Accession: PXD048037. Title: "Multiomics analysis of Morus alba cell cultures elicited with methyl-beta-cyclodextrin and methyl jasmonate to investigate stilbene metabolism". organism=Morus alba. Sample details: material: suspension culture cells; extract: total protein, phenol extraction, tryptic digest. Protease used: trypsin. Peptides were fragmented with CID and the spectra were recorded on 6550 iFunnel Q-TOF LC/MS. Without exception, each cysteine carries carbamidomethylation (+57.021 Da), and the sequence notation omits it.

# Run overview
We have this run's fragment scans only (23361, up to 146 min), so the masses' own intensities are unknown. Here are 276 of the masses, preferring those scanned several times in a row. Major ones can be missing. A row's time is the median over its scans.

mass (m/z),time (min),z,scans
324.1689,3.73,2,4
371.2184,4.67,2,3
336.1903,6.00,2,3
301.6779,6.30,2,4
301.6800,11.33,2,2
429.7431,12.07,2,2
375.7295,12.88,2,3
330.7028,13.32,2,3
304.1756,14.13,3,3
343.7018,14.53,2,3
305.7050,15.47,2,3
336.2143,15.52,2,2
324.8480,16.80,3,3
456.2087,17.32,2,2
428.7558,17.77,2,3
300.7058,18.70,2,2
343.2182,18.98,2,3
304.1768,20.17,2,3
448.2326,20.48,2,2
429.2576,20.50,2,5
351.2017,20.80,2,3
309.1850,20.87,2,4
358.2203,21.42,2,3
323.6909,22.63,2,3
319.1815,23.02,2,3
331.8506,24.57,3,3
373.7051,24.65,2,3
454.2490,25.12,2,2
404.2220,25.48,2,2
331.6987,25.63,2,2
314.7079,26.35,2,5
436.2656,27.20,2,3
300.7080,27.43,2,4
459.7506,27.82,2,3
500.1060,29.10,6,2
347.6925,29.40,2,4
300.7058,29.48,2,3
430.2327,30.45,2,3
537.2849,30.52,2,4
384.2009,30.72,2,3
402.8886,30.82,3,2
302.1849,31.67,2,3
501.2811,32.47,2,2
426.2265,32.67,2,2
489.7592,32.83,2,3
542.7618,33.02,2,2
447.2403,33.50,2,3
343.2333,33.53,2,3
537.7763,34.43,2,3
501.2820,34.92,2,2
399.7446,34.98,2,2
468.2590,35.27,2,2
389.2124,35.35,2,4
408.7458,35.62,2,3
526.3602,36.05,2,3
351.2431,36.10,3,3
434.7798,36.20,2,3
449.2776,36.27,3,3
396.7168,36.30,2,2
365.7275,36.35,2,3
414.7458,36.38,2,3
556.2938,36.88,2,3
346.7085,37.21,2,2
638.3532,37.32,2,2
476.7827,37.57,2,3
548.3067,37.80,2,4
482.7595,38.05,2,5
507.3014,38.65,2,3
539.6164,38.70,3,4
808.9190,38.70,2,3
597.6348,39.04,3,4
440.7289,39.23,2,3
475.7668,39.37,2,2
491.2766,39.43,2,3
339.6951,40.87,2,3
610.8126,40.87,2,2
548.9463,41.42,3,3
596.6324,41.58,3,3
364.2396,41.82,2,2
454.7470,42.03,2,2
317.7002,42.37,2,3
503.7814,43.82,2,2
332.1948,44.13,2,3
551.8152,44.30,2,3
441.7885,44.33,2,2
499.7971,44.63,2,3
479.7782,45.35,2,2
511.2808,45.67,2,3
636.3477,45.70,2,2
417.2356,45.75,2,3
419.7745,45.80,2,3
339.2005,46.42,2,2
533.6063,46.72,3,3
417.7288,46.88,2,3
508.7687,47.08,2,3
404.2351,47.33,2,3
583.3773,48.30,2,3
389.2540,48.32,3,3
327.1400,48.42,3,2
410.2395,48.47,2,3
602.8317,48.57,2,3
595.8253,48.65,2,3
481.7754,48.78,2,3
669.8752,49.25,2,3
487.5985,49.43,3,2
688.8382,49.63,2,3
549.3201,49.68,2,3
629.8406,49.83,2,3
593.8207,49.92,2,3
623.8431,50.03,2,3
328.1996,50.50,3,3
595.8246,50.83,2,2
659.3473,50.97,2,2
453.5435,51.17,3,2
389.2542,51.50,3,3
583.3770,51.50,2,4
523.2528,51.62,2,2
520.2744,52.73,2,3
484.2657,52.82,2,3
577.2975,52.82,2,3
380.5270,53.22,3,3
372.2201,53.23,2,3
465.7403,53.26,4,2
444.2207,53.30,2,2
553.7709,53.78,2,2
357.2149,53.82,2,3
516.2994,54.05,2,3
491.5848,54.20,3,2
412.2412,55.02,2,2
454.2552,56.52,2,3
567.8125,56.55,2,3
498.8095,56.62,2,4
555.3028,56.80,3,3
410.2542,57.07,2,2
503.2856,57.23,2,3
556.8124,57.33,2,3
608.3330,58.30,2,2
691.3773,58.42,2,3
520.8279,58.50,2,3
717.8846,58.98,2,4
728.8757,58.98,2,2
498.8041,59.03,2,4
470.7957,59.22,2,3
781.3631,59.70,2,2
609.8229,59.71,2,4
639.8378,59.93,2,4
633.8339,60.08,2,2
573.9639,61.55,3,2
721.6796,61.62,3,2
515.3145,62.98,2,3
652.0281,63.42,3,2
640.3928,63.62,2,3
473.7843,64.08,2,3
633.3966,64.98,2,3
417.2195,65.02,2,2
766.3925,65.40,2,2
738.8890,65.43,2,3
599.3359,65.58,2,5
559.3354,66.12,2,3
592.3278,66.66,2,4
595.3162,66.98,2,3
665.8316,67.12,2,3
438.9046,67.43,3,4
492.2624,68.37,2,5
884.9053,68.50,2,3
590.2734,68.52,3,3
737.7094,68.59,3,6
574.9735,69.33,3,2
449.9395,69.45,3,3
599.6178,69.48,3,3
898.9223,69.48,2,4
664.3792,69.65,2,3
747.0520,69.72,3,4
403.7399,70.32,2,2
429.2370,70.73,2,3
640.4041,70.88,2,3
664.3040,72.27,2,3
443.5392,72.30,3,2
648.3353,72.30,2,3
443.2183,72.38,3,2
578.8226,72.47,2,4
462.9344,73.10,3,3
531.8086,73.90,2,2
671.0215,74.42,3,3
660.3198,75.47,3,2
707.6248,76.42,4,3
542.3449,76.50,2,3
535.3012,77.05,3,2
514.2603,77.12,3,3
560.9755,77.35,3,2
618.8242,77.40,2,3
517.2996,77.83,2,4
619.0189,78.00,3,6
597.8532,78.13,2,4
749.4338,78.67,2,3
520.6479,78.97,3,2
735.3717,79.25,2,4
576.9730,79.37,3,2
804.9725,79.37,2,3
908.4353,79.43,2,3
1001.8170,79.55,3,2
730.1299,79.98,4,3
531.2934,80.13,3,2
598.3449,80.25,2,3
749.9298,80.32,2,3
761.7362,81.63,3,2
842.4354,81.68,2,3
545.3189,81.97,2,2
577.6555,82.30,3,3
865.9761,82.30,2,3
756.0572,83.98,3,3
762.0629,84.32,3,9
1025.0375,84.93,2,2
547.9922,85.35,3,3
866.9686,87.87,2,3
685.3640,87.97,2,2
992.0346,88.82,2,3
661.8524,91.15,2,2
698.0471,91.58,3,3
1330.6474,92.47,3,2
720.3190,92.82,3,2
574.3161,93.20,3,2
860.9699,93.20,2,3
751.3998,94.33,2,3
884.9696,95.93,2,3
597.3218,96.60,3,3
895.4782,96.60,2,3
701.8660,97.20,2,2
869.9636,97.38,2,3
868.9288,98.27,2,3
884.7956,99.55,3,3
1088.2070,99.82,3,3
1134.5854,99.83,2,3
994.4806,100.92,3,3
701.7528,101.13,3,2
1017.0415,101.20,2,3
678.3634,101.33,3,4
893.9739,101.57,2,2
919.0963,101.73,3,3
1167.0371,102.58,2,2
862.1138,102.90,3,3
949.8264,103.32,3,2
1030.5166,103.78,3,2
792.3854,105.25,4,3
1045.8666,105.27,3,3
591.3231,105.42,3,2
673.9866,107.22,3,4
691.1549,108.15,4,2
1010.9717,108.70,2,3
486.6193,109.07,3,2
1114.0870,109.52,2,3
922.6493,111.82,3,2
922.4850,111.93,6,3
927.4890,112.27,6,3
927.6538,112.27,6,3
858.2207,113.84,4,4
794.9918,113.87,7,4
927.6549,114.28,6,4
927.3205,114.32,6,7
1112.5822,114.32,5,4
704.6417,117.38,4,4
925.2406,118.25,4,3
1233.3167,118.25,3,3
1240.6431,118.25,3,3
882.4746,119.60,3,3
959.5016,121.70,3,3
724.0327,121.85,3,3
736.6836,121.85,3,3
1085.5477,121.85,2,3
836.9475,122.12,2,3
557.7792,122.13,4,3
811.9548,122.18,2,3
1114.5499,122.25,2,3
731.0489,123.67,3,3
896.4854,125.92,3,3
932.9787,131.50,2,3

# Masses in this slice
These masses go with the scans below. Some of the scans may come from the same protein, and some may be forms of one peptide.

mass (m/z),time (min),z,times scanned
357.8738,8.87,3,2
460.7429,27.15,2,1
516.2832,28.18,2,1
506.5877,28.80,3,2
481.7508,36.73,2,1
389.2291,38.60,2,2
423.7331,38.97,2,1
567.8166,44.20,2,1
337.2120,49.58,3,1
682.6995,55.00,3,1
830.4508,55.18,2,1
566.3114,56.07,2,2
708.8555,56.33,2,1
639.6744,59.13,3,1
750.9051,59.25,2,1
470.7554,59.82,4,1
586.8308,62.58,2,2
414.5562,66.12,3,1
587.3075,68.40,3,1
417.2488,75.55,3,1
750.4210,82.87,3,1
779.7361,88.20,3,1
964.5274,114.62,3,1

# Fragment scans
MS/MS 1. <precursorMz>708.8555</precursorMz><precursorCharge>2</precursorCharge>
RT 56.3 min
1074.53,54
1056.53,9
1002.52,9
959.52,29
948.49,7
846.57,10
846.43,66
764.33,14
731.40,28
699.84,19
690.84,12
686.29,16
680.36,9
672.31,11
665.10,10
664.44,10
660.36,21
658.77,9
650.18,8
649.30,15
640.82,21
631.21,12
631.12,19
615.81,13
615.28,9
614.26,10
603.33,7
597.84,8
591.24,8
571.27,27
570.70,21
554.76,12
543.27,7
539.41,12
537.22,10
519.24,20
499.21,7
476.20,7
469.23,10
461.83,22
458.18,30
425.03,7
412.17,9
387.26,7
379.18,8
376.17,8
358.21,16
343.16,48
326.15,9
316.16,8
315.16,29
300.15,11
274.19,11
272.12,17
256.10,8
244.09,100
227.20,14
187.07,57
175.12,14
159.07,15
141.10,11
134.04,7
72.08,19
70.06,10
Fragment matches: 175.12 is y1; 274.19 is y2; 387.26 is y3; 603.33 is y5; 660.36 is y6; 731.40 is y7; 846.43 is y8; 959.52 is y9; 1074.53 is y10; 615.81 is y12++; 187.07 is b2; 244.09 is b3; 343.16 is b4; 458.18 is b5; 571.27 is b6; 686.29 is b7; 1056.53 is y10-H2O; 159.07 is a2; 315.16 is a4; 543.27 is a6; 699.84 is precursor-H2O++; 272.12 is int GVD; 300.15 is int IDA; 72.08 is immonium V
Peptide: DAGVDIDAGSELVR
ID confidence: 0.99
From: phosphoribosylformylglycinamidine cyclo-ligase (L484_004901, W9R3S0, Morus notabilis)

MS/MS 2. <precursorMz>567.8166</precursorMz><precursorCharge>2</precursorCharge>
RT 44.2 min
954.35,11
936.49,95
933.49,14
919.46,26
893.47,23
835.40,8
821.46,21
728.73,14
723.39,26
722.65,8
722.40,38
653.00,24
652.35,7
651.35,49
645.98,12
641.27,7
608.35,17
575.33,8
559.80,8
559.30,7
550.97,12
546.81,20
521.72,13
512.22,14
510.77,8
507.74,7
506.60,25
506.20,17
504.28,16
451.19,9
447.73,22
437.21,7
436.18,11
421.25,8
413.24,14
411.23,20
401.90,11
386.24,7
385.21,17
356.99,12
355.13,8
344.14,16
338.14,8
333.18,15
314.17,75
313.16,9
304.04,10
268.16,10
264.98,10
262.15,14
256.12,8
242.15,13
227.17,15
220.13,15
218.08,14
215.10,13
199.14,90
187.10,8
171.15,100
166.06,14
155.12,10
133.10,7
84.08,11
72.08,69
Fragment matches: 262.15 is y2; 333.18 is y3; 504.28 is y4; 651.35 is y5; 722.40 is y6; 821.46 is y7; 411.23 is y7++; 936.49 is y8; 199.14 is b2; 314.17 is b3; 413.24 is b4; 919.46 is y8-NH3; 171.15 is a2; 559.30 is precursor-NH3++; 385.21 is int VDVA; 72.08 is immonium V; 559.80 is precursor-NH3++ isotope
Peptide: VVDVAFK(carb)ASR
ID confidence: 0.90
From: ATP synthase subunit d, mitochondrial (L484_014126, W9SNX9, Morus notabilis)

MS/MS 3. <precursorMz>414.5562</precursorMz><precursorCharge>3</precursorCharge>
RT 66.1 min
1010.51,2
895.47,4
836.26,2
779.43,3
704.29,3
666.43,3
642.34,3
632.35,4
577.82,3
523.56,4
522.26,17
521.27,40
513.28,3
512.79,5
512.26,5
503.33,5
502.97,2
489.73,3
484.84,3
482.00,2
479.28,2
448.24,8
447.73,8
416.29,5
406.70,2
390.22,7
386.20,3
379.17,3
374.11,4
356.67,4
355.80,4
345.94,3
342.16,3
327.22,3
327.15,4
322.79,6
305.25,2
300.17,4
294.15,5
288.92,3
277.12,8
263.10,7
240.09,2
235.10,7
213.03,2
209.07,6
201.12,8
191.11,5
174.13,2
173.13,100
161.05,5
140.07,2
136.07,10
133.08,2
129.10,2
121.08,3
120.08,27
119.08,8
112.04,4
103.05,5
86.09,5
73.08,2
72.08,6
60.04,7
Fragment matches: 416.29 is y3; 503.33 is y4; 779.43 is y6; 390.22 is y6++; 447.73 is y7++; 521.27 is y8++; 577.82 is y9++; 201.12 is b2; 129.10 is y1-H2O; 512.26 is y8-H2O++; 173.13 is a2; 263.10 is int FD; 277.12 is int FE; 86.09 is immonium L/I; 120.08 is immonium F
Peptide: SIFDFESIRK
ID confidence: 0.99
From: phosphoglucomutase (alpha-D-glucose-1,6-bisphosphate-dependent) (L484_011993, W9RGV2, Morus notabilis)

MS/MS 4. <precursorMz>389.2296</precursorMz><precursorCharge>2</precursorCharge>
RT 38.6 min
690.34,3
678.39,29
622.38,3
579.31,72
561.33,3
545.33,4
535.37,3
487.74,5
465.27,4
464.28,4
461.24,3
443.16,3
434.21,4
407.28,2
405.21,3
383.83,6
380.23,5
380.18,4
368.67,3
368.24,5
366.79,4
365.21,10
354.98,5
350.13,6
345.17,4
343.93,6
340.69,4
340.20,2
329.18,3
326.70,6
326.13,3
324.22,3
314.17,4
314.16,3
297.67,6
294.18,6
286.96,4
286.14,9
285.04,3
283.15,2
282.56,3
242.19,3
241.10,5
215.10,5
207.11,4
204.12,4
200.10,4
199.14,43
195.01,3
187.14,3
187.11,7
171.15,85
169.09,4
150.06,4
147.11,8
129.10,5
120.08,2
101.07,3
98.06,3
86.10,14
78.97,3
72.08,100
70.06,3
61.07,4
Relative to scan 2, the neutral mass is about 357.17 Da lighter. The peaks in common include scan 2's b2 and b3. Shifted by that mass: scan 2's y4 to 147.11 (y1 here), y5 to 294.18 (y2 here), y7 to 464.28 (y4 here), y8 to 579.31 (y5 here).
Fragment matches: 147.11 is y1; 294.18 is y2; 365.21 is y3; 464.28 is y4; 579.31 is y5; 678.39 is y6; 199.14 is b2; 314.17 is b3; 129.10 is y1-H2O; 171.15 is a2; 380.23 is precursor-H2O++; 187.11 is int VD-CO; 215.10 is int VD; 286.14 is int DVA; 72.08 is immonium V; 120.08 is immonium F
Peptide: VVDVAFK
ID confidence: 0.99
From: ATP synthase subunit d, mitochondrial (L484_014126, W9SNX9, Morus notabilis)

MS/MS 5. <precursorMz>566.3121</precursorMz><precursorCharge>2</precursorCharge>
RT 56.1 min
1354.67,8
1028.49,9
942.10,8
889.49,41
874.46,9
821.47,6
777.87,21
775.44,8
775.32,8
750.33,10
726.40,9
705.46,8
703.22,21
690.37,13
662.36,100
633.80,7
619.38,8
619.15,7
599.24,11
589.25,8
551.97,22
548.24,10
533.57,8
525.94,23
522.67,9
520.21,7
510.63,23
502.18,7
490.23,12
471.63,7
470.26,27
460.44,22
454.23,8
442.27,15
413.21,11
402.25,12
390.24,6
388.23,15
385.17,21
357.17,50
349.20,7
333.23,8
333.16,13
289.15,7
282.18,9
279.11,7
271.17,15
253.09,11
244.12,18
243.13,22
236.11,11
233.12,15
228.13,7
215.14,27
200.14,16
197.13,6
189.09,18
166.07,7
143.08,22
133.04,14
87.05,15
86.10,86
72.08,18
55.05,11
Fragment matches: 402.25 is y3; 662.36 is y5; 775.44 is y6; 388.23 is y6++; 889.49 is y7; 243.13 is b2; 357.17 is b3; 470.26 is b4; 215.14 is a2; 442.27 is a4; 86.10 is immonium L/I
Peptide: LENLPYLNR
ID confidence: 0.90
From: U2 small nuclear ribonucleoprotein A (L484_004697, W9S9M5, Morus notabilis)

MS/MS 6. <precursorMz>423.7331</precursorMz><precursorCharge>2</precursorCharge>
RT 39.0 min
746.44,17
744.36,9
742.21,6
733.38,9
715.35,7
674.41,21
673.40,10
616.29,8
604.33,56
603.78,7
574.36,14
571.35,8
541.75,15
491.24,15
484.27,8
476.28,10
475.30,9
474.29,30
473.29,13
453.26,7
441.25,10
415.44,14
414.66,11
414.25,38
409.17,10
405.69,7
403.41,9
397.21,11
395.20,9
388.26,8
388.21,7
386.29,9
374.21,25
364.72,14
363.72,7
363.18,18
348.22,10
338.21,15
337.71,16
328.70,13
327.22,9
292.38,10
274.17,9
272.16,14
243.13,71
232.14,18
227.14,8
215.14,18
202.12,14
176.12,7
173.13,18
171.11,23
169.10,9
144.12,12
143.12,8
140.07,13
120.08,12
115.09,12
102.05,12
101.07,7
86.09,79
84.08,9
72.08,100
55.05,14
Fragment matches: 232.14 is y2; 363.18 is y3; 491.24 is y4; 604.33 is y5; 733.38 is y6; 243.13 is b2; 484.27 is b4; 715.35 is y6-H2O; 338.21 is b3-H2O; 215.14 is a2; 86.09 is immonium L/I; 101.07 is immonium Q
Peptide: LELQMGR
ID confidence: 0.90
From: Adenylyl cyclase-associated protein (L484_027433, W9S8N2, Morus notabilis)

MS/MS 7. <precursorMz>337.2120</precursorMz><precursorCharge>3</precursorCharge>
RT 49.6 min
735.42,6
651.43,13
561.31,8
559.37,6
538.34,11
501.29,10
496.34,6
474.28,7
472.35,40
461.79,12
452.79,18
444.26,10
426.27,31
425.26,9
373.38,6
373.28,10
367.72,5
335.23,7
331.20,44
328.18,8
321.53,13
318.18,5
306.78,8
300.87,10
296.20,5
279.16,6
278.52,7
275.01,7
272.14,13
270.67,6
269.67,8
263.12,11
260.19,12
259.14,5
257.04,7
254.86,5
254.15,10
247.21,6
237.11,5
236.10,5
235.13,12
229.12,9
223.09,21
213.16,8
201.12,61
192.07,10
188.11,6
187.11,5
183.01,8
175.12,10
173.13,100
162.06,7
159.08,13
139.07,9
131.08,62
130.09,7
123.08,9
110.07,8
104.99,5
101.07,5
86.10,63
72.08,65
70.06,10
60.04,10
Fragment matches: 175.12 is y1; 425.26 is y3; 538.34 is y4; 269.67 is y4++; 651.43 is y5; 426.27 is y7++; 461.79 is y8++; 159.08 is b2; 452.79 is y8-H2O++; 131.08 is a2; 331.20 is precursor-H2O+++; 60.04 is immonium S; 72.08 is immonium V; 86.10 is immonium L/I; 110.07 is immonium H
Peptide: SATVLLHLR
ID confidence: 0.95
From: CDK5RAP3-like protein (L484_028045, W9S802, Morus notabilis)

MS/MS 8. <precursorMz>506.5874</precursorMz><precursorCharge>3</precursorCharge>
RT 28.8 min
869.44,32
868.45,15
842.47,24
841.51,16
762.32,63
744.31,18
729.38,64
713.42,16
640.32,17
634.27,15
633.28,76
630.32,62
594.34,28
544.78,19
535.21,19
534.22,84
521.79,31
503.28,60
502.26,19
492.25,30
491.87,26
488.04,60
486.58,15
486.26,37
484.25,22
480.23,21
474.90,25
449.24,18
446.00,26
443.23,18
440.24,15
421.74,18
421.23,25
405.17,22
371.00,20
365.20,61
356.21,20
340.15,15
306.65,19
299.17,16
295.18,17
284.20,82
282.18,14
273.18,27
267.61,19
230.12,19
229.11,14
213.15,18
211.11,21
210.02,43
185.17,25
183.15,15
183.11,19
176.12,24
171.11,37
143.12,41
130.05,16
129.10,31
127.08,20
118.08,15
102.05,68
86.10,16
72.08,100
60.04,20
Fragment matches: 405.17 is y3; 534.22 is y4; 267.61 is y4++; 633.28 is y5; 762.32 is y6; 486.26 is b4; 443.23 is b7++; 744.31 is y6-H2O; 640.32 is b5-NH3; 868.45 is b7-NH3; 484.25 is b8-NH3++; 72.08 is immonium V; 102.05 is immonium E
Peptide: KEEVK(carb)VEVEDDR
ID confidence: 0.30
Also possible: K(carb)EEVKVEVEDDR (prob. 0.10)
These differ only in where the modification sits.
From: SHSP domain-containing protein (L484_006026, W9QE87, Morus notabilis), if the peptide is right

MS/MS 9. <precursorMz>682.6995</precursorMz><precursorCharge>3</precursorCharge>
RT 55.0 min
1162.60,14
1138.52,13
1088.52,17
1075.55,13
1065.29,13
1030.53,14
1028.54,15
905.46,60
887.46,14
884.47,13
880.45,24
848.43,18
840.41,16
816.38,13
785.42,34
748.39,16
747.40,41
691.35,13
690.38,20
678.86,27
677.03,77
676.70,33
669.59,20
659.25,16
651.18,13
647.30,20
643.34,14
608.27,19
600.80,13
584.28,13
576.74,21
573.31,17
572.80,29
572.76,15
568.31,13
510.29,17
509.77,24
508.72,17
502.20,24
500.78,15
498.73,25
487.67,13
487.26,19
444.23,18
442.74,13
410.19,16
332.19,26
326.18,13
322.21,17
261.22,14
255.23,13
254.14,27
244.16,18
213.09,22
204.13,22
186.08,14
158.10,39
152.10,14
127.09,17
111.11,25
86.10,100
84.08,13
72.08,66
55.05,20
Fragment matches: 204.13 is y2; 332.19 is y4; 690.38 is y8; 747.40 is y9; 848.43 is y10; 905.46 is y11; 509.77 is y12++; 1075.55 is y13; 1162.60 is y14; 785.42 is b9; 884.47 is b10; 442.74 is b10++; 1028.54 is b12; 678.86 is b16++; 887.46 is y11-H2O; 444.23 is y11-H2O++; 500.78 is y12-H2O++; 572.80 is y14-H2O++; 584.28 is b7-NH3; 676.70 is precursor-H2O+++; 677.03 is precursor-NH3+++; 72.08 is immonium V; 84.08 is immonium K-NH3; 86.10 is immonium L/I
Peptide: GSGGKVDALVSGIGTGGTVTGAGK
ID confidence: 0.90
From: Cysteine synthase (L484_006184, W9QVD8, Morus notabilis)

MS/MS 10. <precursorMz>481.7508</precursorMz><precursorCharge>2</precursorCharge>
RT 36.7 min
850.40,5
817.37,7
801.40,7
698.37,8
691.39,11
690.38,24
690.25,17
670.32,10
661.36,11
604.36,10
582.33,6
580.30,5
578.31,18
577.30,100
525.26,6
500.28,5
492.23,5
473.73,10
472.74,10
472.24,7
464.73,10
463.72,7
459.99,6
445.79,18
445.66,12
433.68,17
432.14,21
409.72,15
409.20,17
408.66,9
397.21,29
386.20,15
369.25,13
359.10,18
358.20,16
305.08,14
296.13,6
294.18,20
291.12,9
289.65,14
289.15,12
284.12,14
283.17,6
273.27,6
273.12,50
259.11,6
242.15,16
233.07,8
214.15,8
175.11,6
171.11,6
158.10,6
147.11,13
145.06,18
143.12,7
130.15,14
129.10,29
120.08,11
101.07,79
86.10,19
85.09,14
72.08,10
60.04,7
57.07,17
Fragment matches: 294.18 is y2; 409.20 is y3; 577.30 is y5; 289.15 is y5++; 690.38 is y6; 409.72 is y7++; 145.06 is b2; 273.12 is b3; 386.20 is b4; 129.10 is y1-H2O; 801.40 is y7-NH3; 472.74 is precursor-H2O++; 284.12 is int PAD; 397.21 is int LPAD; 86.10 is immonium L/I; 101.07 is immonium Q; 120.08 is immonium F
Peptide: SGQLPADFK
ID confidence: 0.99
From: U2 small nuclear ribonucleoprotein A (L484_004697, W9S9M5, Morus notabilis)

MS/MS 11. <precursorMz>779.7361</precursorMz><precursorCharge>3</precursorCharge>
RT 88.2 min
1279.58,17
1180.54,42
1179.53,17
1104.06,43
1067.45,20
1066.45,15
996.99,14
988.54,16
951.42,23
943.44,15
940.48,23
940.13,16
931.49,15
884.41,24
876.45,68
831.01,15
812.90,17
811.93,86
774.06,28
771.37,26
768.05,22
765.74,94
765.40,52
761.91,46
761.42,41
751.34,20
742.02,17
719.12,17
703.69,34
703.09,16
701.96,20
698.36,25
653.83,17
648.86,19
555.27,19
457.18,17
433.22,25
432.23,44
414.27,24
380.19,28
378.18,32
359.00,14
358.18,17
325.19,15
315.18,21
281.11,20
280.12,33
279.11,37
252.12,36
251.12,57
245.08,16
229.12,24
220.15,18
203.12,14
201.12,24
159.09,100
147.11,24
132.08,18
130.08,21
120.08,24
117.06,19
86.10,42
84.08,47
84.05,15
Fragment matches: 414.27 is y4; 988.54 is y9; 761.42 is y14++; 811.93 is y15++; 876.45 is y16++; 703.69 is y18+++; 229.12 is b2; 812.90 is b13++; 1104.06 is y19-NH3++; 201.12 is a2; 774.06 is precursor-NH3+++; 84.05 is immonium E-H2O; 84.08 is immonium K-NH3; 86.10 is immonium L/I; 120.08 is immonium F; 159.09 is immonium W
Peptide: IDWK(carb)ETPEAHVFQADLPGLK
ID confidence: 0.40
From: SHSP domain-containing protein (L484_006026, W9QE87, Morus notabilis), if the peptide is right

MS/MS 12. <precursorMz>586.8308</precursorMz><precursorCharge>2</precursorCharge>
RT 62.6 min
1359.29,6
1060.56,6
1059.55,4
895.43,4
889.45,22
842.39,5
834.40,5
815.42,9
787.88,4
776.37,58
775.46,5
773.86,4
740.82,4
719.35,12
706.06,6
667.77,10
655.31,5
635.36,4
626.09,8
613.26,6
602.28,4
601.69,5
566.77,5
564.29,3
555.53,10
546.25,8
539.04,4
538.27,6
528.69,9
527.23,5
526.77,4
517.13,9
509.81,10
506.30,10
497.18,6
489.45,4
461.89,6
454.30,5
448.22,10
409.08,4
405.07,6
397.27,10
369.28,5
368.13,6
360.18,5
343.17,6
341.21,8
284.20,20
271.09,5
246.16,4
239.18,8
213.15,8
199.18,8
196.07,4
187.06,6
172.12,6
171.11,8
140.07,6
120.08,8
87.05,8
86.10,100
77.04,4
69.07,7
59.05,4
Fragment matches: 246.16 is y2; 719.35 is y6; 360.18 is y6++; 776.37 is y7; 889.45 is y8; 1059.55 is y10; 171.11 is b2; 284.20 is b3; 397.27 is b4; 454.30 is b5; 86.10 is immonium L/I
Peptide: IGILGCAEIAR
ID confidence: 0.99
From: Putative oxidoreductase (L484_016460, W9QXT2, Morus notabilis)

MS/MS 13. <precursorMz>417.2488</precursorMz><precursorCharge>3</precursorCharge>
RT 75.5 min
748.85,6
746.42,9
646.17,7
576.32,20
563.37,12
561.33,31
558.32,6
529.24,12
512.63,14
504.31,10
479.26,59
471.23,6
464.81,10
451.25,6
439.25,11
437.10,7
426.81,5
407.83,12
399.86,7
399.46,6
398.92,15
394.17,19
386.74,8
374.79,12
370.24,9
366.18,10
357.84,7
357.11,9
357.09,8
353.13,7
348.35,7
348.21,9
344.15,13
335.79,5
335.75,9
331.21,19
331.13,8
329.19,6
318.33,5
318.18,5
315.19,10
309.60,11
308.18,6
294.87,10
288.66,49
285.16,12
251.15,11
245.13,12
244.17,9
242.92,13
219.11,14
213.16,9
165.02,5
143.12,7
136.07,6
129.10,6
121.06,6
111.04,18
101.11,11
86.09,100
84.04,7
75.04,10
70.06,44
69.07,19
Fragment matches: 244.17 is y2; 504.31 is y4; 561.33 is y5; 251.15 is b2; 366.18 is b3; 479.26 is b4; 576.32 is b5; 288.66 is b5++; 746.42 is b7; 129.10 is y1-H2O; 245.13 is int FP; 318.18 is int GLF; 439.25 is int DLPI; 70.06 is immonium P; 86.09 is immonium L/I; 101.11 is immonium K
Peptide: LHDLPIGLFPK
ID confidence: 0.95
From: Uncharacterized protein (L484_005575, W9S3W1, Morus notabilis)

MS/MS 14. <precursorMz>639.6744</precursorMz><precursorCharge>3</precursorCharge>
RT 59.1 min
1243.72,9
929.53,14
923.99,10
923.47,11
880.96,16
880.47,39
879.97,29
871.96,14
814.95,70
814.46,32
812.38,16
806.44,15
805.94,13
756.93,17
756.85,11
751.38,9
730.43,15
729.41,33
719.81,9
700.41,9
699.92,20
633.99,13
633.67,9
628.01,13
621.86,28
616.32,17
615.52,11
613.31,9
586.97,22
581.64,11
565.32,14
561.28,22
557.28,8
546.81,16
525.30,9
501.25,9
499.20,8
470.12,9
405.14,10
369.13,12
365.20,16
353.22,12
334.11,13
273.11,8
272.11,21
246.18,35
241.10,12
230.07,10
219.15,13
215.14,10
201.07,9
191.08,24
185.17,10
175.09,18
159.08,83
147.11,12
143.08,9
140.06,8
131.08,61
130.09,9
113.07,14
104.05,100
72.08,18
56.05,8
Fragment matches: 147.11 is y1; 246.18 is y2; 729.41 is y6; 929.53 is y8; 565.32 is y10++; 621.86 is y11++; 699.92 is y13++; 756.93 is y14++; 814.46 is y15++; 879.97 is y16++; 159.08 is b2; 405.14 is b4; 130.09 is y1-NH3; 805.94 is y15-NH3++; 272.11 is b3-H2O; 131.08 is a2; 633.67 is precursor-H2O+++; 633.99 is precursor-NH3+++; 215.14 is int LT; 334.11 is int SMD; 72.08 is immonium V; 104.05 is immonium M; 806.44 is y15-NH3++ isotope; 880.47 is y16++ isotope
Peptide: ASMDNGVLTVTVPKEEVK
ID confidence: 0.99
From: SHSP domain-containing protein (L484_006026, W9QE87, Morus notabilis)

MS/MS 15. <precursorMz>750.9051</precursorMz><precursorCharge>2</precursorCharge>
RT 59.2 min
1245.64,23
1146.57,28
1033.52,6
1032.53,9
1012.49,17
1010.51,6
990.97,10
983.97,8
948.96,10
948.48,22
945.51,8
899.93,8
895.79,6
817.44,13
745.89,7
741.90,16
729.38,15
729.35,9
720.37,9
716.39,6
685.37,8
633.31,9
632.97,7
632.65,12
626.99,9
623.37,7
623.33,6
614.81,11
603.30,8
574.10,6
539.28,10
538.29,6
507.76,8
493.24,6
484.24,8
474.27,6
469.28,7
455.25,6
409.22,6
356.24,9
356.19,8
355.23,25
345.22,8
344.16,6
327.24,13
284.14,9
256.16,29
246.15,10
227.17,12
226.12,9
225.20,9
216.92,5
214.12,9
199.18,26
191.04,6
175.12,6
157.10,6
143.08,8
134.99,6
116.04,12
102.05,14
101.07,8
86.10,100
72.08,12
Fragment matches: 175.12 is y1; 246.15 is y2; 345.22 is y3; 474.27 is y4; 603.30 is y5; 716.39 is y6; 817.44 is y7; 409.22 is y7++; 945.51 is y8; 1032.53 is y9; 1146.57 is y10; 1245.64 is y11; 623.33 is y11++; 143.08 is b2; 256.16 is b3; 355.23 is b4; 469.28 is b5; 507.76 is y9-H2O++; 614.81 is y11-NH3++; 538.29 is b6-H2O; 539.28 is b6-NH3; 1010.51 is b10-NH3; 741.90 is precursor-H2O++; 214.12 is int VN; 72.08 is immonium V; 86.10 is immonium L/I
Peptide: AAIVNSQTLEEVAR
ID confidence: 0.99
From: U2 small nuclear ribonucleoprotein A (L484_004697, W9S9M5, Morus notabilis)

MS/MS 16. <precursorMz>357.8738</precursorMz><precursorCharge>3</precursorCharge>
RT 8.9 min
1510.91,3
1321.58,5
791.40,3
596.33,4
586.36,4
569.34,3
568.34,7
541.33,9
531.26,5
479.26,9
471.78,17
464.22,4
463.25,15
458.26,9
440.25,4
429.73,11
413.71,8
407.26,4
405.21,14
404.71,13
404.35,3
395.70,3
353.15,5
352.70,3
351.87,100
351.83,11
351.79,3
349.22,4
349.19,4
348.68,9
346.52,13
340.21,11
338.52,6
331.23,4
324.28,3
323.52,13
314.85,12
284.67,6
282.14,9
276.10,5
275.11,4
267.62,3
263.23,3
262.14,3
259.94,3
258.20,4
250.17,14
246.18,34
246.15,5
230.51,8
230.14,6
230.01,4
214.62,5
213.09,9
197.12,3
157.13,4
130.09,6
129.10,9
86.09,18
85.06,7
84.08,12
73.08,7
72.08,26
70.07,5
Fragment matches: 246.18 is y2; 458.26 is y4; 586.36 is y5; 407.26 is y7++; 471.78 is y8++; 413.71 is b7++; 463.25 is b8++; 129.10 is y1-H2O; 130.09 is y1-NH3; 440.25 is y4-H2O; 568.34 is y5-H2O; 569.34 is y5-NH3; 284.67 is y5-H2O++; 349.22 is y6-NH3++; 596.33 is b5-H2O; 404.71 is b7-H2O++; 351.87 is precursor-H2O+++; 70.07 is immonium P; 72.08 is immonium V; 84.08 is immonium K-NH3
Peptide: EEVKKPDVK
ID confidence: 0.99
From: SHSP domain-containing protein (L484_006026, W9QE87, Morus notabilis)

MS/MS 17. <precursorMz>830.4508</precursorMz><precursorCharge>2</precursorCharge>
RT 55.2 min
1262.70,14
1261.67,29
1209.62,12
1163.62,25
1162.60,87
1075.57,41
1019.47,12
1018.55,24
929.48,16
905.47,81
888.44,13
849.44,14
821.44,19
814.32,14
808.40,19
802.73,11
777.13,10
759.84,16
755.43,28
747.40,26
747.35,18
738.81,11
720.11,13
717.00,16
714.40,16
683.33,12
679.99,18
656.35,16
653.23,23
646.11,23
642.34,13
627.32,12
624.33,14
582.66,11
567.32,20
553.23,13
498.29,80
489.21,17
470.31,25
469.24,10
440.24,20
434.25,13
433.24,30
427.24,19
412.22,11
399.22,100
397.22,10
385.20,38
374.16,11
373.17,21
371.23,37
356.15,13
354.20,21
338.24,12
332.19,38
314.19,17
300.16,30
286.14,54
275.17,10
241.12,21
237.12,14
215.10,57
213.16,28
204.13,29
Against scan 9, the neutral mass is about 386.19 Da lighter. Recurring here: scan 9's y2, y4, y9, y11, y13 and y14. Moved by the same mass: that scan's b9 to 399.22 (b4 here), b10 to 498.29 (b5 here), b12 to 642.34 (b7 here).
Fragment matches: 204.13 is y2; 275.17 is y3; 332.19 is y4; 433.24 is y5; 747.40 is y9; 905.47 is y11; 1018.55 is y12; 1075.57 is y13; 1162.60 is y14; 1261.67 is y15; 215.10 is b2; 286.14 is b3; 399.22 is b4; 498.29 is b5; 642.34 is b7; 755.43 is b8; 888.44 is y11-NH3; 714.40 is y17-H2O++; 567.32 is b6-H2O; 624.33 is b7-H2O; 371.23 is a4; 821.44 is precursor-H2O++; 213.16 is int LV; 300.16 is int DAL
Peptide: VDALVSGIGTGGTVTGAGK
ID confidence: 0.99
From: Cysteine synthase (L484_006184, W9QVD8, Morus notabilis)

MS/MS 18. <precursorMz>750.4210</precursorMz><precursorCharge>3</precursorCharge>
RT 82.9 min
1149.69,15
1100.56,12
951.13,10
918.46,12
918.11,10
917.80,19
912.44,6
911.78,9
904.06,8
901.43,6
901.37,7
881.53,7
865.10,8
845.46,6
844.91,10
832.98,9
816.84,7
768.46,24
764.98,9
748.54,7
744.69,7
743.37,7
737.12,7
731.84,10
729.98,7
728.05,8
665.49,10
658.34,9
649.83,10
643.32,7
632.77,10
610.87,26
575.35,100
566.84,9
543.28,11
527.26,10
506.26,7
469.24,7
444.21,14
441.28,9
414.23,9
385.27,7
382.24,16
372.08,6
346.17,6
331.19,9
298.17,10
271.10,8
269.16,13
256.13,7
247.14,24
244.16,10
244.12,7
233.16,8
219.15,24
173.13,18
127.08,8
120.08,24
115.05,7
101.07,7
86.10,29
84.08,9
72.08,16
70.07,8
Fragment matches: 244.16 is y2; 768.46 is y8; 881.53 is y9; 441.28 is y9++; 1149.69 is y11; 575.35 is y11++; 610.87 is y12++; 444.21 is b5; 543.28 is b6; 1100.56 is b13; 566.84 is y11-NH3++; 173.13 is a2; 298.17 is int LSP; 382.24 is int PK(carb)I; 70.07 is immonium P; 72.08 is immonium V; 84.08 is immonium K-NH3; 86.10 is immonium L/I
Peptide: VTGGEVGAASSLAPK(carb)IGPLGLSPK
ID confidence: 0.40
From: 60S ribosomal protein L12 (L484_007651, W9R6G5, Morus notabilis), if the peptide is right

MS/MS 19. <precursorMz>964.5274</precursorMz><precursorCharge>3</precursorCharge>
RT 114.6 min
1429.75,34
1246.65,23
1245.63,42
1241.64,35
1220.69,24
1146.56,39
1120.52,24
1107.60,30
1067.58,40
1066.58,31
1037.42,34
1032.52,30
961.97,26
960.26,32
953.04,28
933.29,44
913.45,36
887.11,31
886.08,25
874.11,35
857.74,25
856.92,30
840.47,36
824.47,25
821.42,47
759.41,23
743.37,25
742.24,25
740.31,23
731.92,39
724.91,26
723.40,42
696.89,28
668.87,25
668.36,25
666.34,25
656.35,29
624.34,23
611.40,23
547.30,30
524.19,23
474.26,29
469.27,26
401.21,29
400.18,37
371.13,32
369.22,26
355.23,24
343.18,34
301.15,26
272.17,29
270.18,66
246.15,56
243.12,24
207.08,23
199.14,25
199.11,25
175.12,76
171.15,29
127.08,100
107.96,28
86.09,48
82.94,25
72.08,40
Fragment matches: 175.12 is y1; 246.15 is y2; 474.26 is y4; 1032.52 is y9; 1146.56 is y10; 1245.63 is y11; 1429.75 is y13; 270.18 is b3; 1107.60 is b11; 1220.69 is b12; 731.92 is b14++; 723.40 is b14-NH3++; 171.15 is a2; 301.15 is int VNS; 355.23 is int AAIV; 666.34 is int PTPEQI; 72.08 is immonium V; 86.09 is immonium L/I
Peptide: VVAPTPEQITAIK(carb)AAIVNSQTLEEVAR
ID confidence: 0.35
From: U2 small nuclear ribonucleoprotein A (L484_004697, W9S9M5, Morus notabilis), if the peptide is right

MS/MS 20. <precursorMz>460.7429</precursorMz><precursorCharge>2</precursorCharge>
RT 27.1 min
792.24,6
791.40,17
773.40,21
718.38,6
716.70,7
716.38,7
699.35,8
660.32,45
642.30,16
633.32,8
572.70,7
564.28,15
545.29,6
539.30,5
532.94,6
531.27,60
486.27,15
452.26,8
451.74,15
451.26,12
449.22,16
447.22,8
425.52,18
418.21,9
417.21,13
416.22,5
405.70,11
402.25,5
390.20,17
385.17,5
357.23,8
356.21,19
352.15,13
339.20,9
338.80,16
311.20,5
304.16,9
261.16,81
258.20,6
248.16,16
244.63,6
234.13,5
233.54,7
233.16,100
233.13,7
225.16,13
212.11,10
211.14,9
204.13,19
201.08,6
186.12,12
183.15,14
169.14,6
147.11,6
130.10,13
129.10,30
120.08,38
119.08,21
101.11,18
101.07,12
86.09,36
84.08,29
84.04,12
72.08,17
Fragment matches: 147.11 is y1; 248.16 is y2; 531.27 is y5; 660.32 is y6; 773.40 is y7; 261.16 is b2; 390.20 is b3; 129.10 is y1-H2O; 416.22 is y4-H2O; 642.30 is y6-H2O; 233.16 is a2; 451.74 is precursor-H2O++; 385.17 is int PGET; 84.04 is immonium E-H2O; 84.08 is immonium K-NH3; 86.09 is immonium L/I; 101.11 is immonium K; 120.08 is immonium F
Peptide: FLEPGETK
ID confidence: 0.98
From: 3-isopropylmalate dehydratase small subunit (L484_024082, W9RQ13, Morus notabilis)

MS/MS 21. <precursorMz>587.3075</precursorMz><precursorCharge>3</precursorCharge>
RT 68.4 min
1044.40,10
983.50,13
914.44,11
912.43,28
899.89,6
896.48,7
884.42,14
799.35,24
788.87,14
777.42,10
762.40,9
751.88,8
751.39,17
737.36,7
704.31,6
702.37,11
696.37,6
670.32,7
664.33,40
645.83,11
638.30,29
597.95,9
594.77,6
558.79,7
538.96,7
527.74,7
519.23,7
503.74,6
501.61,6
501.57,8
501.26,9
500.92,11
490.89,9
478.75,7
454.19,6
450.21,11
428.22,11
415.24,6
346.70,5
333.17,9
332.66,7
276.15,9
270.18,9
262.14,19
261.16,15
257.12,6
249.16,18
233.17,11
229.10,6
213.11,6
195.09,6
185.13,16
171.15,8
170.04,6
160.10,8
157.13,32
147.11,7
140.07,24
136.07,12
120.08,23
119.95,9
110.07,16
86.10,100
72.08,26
Fragment matches: 147.11 is y1; 276.15 is y2; 664.33 is y5; 332.66 is y5++; 777.42 is y6; 737.36 is b7; 884.42 is b8; 983.50 is b9; 72.08 is immonium V; 86.10 is immonium L/I; 110.07 is immonium H; 120.08 is immonium F; 136.07 is immonium Y
Peptide: GTLHVNDFVIPYQEK
ID confidence: 0.75
From: Putative oxidoreductase (L484_016460, W9QXT2, Morus notabilis), if the peptide is right

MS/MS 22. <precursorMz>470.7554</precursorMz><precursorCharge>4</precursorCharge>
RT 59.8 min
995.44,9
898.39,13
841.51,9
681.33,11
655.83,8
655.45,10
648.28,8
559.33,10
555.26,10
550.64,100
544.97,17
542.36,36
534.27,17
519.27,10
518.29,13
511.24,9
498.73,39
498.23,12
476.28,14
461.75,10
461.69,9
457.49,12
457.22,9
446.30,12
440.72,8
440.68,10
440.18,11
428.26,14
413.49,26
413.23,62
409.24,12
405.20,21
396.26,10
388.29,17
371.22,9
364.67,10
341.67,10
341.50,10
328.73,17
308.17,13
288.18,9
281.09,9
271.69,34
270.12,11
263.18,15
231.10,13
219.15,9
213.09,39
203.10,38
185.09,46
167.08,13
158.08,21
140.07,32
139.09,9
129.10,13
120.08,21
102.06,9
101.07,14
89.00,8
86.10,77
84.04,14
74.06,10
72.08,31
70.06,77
Fragment matches: 388.29 is y3; 542.36 is y5; 271.69 is y5++; 655.45 is y6; 841.51 is y8; 518.29 is y14+++; 550.64 is y15+++; 413.23 is y15++++; 231.10 is b2; 129.10 is y1-H2O; 213.09 is b2-H2O; 511.24 is b9-H2O++; 102.06 is a1; 203.10 is a2; 396.26 is int PGLK; 534.27 is int PEAHV; 681.33 is int PEAHVF; 70.06 is immonium P; 72.08 is immonium V; 84.04 is immonium E-H2O; 86.10 is immonium L/I; 101.07 is immonium Q; 120.08 is immonium F
Peptide: ETPEAHVFQADLPGLKK
ID confidence: 0.90
From: SHSP domain-containing protein (L484_006026, W9QE87, Morus notabilis)

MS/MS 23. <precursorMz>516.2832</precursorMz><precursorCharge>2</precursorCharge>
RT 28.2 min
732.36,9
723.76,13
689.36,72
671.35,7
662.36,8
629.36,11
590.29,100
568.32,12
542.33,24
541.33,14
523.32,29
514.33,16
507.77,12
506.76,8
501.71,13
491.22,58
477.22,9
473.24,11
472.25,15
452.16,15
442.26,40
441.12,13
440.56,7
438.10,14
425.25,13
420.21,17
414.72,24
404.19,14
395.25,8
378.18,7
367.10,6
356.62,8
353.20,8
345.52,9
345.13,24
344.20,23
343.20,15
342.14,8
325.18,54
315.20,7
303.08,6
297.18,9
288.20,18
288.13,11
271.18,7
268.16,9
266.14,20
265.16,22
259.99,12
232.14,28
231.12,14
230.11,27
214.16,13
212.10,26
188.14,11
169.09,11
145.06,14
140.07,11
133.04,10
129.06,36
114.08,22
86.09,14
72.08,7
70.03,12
Fragment matches: 232.14 is y2; 404.19 is y4; 491.22 is y5; 590.29 is y6; 689.36 is y7; 230.11 is b3; 343.20 is b4; 442.26 is b5; 541.33 is b6; 671.35 is y7-H2O; 212.10 is b3-H2O; 325.18 is b4-H2O; 523.32 is b6-H2O; 507.77 is precursor-NH3++; 145.06 is int SG; 72.08 is immonium V; 86.09 is immonium L/I
Peptide: GATLVVSGDGR
ID confidence: 0.90
From: phosphoglucomutase (alpha-D-glucose-1,6-bisphosphate-dependent) (L484_011993, W9RGV2, Morus notabilis)

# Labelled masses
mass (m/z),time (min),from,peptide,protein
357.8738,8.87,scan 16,EEVKKPDVK,SHSP domain-containing protein (W9QE87)
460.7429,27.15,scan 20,FLEPGETK,3-isopropylmalate dehydratase small subunit (W9RQ13)
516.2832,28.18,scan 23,GATLVVSGDGR,"phosphoglucomutase (alpha-D-glucose-1,6-bisphosphate-dependent) (W9RGV2)"
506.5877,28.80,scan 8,KEEVK(carb)VEVEDDR (only a guess),"SHSP domain-containing protein (W9QE87), if the peptide is right"
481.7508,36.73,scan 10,SGQLPADFK,U2 small nuclear ribonucleoprotein A (W9S9M5)
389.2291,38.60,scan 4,VVDVAFK,"ATP synthase subunit d, mitochondrial (W9SNX9)"
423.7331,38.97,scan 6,LELQMGR,Adenylyl cyclase-associated protein (W9S8N2)
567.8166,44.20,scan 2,VVDVAFK(carb)ASR,"ATP synthase subunit d, mitochondrial (W9SNX9)"
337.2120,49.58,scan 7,SATVLLHLR,CDK5RAP3-like protein (W9S802)
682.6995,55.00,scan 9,GSGGKVDALVSGIGTGGTVTGAGK,Cysteine synthase (W9QVD8)
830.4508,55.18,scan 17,VDALVSGIGTGGTVTGAGK,Cysteine synthase (W9QVD8)
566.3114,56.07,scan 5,LENLPYLNR,U2 small nuclear ribonucleoprotein A (W9S9M5)
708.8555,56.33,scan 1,DAGVDIDAGSELVR,phosphoribosylformylglycinamidine cyclo-ligase (W9R3S0)
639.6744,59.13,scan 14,ASMDNGVLTVTVPKEEVK,SHSP domain-containing protein (W9QE87)
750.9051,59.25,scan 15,AAIVNSQTLEEVAR,U2 small nuclear ribonucleoprotein A (W9S9M5)
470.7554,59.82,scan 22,ETPEAHVFQADLPGLKK,SHSP domain-containing protein (W9QE87)
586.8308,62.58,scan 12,IGILGCAEIAR,Putative oxidoreductase (W9QXT2)
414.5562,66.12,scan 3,SIFDFESIRK,"phosphoglucomutase (alpha-D-glucose-1,6-bisphosphate-dependent) (W9RGV2)"
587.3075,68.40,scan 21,GTLHVNDFVIPYQEK (uncertain),"Putative oxidoreductase (W9QXT2), if the peptide is right"
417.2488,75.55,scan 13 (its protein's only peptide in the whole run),LHDLPIGLFPK,Uncharacterized protein (W9S3W1) (rests on one peptide)
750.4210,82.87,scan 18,VTGGEVGAASSLAPK(carb)IGPLGLSPK (only a guess),"60S ribosomal protein L12 (W9R6G5), if the peptide is right"
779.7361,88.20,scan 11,IDWK(carb)ETPEAHVFQADLPGLK (only a guess),"SHSP domain-containing protein (W9QE87), if the peptide is right"
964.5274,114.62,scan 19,VVAPTPEQITAIK(carb)AAIVNSQTLEEVAR (only a guess),"U2 small nuclear ribonucleoprotein A (W9S9M5), if the peptide is right"

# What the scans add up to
- Scans 2 and 4: 2 peptides of ATP synthase subunit d, mitochondrial (L484_014126, W9SNX9, Morus notabilis). These scans cover residues 8-17 of its 168 residues.
- Scans 3 and 23: 2 peptides of phosphoglucomutase (alpha-D-glucose-1,6-bisphosphate-dependent) (L484_011993, W9RGV2, Morus notabilis). These scans cover residues 55-65 and 206-215 of its 582 residues.
- Scans 5, 10 and 15: 3 peptides of U2 small nuclear ribonucleoprotein A (L484_004697, W9S9M5, Morus notabilis). These scans cover residues 57-65, 215-228 and 235-243 of its 315 residues. Scan 19 may belong here too.
- Scans 9 and 17: 2 peptides of Cysteine synthase (L484_006184, W9QVD8, Morus notabilis). These scans cover residues 171-194 of its 325 residues.
- Scans 14, 16 and 22: 3 peptides of SHSP domain-containing protein (L484_006026, W9QE87, Morus notabilis). These scans cover residues 55-71 and 128-150 of its 156 residues. Scans 8 and 11 may belong here too.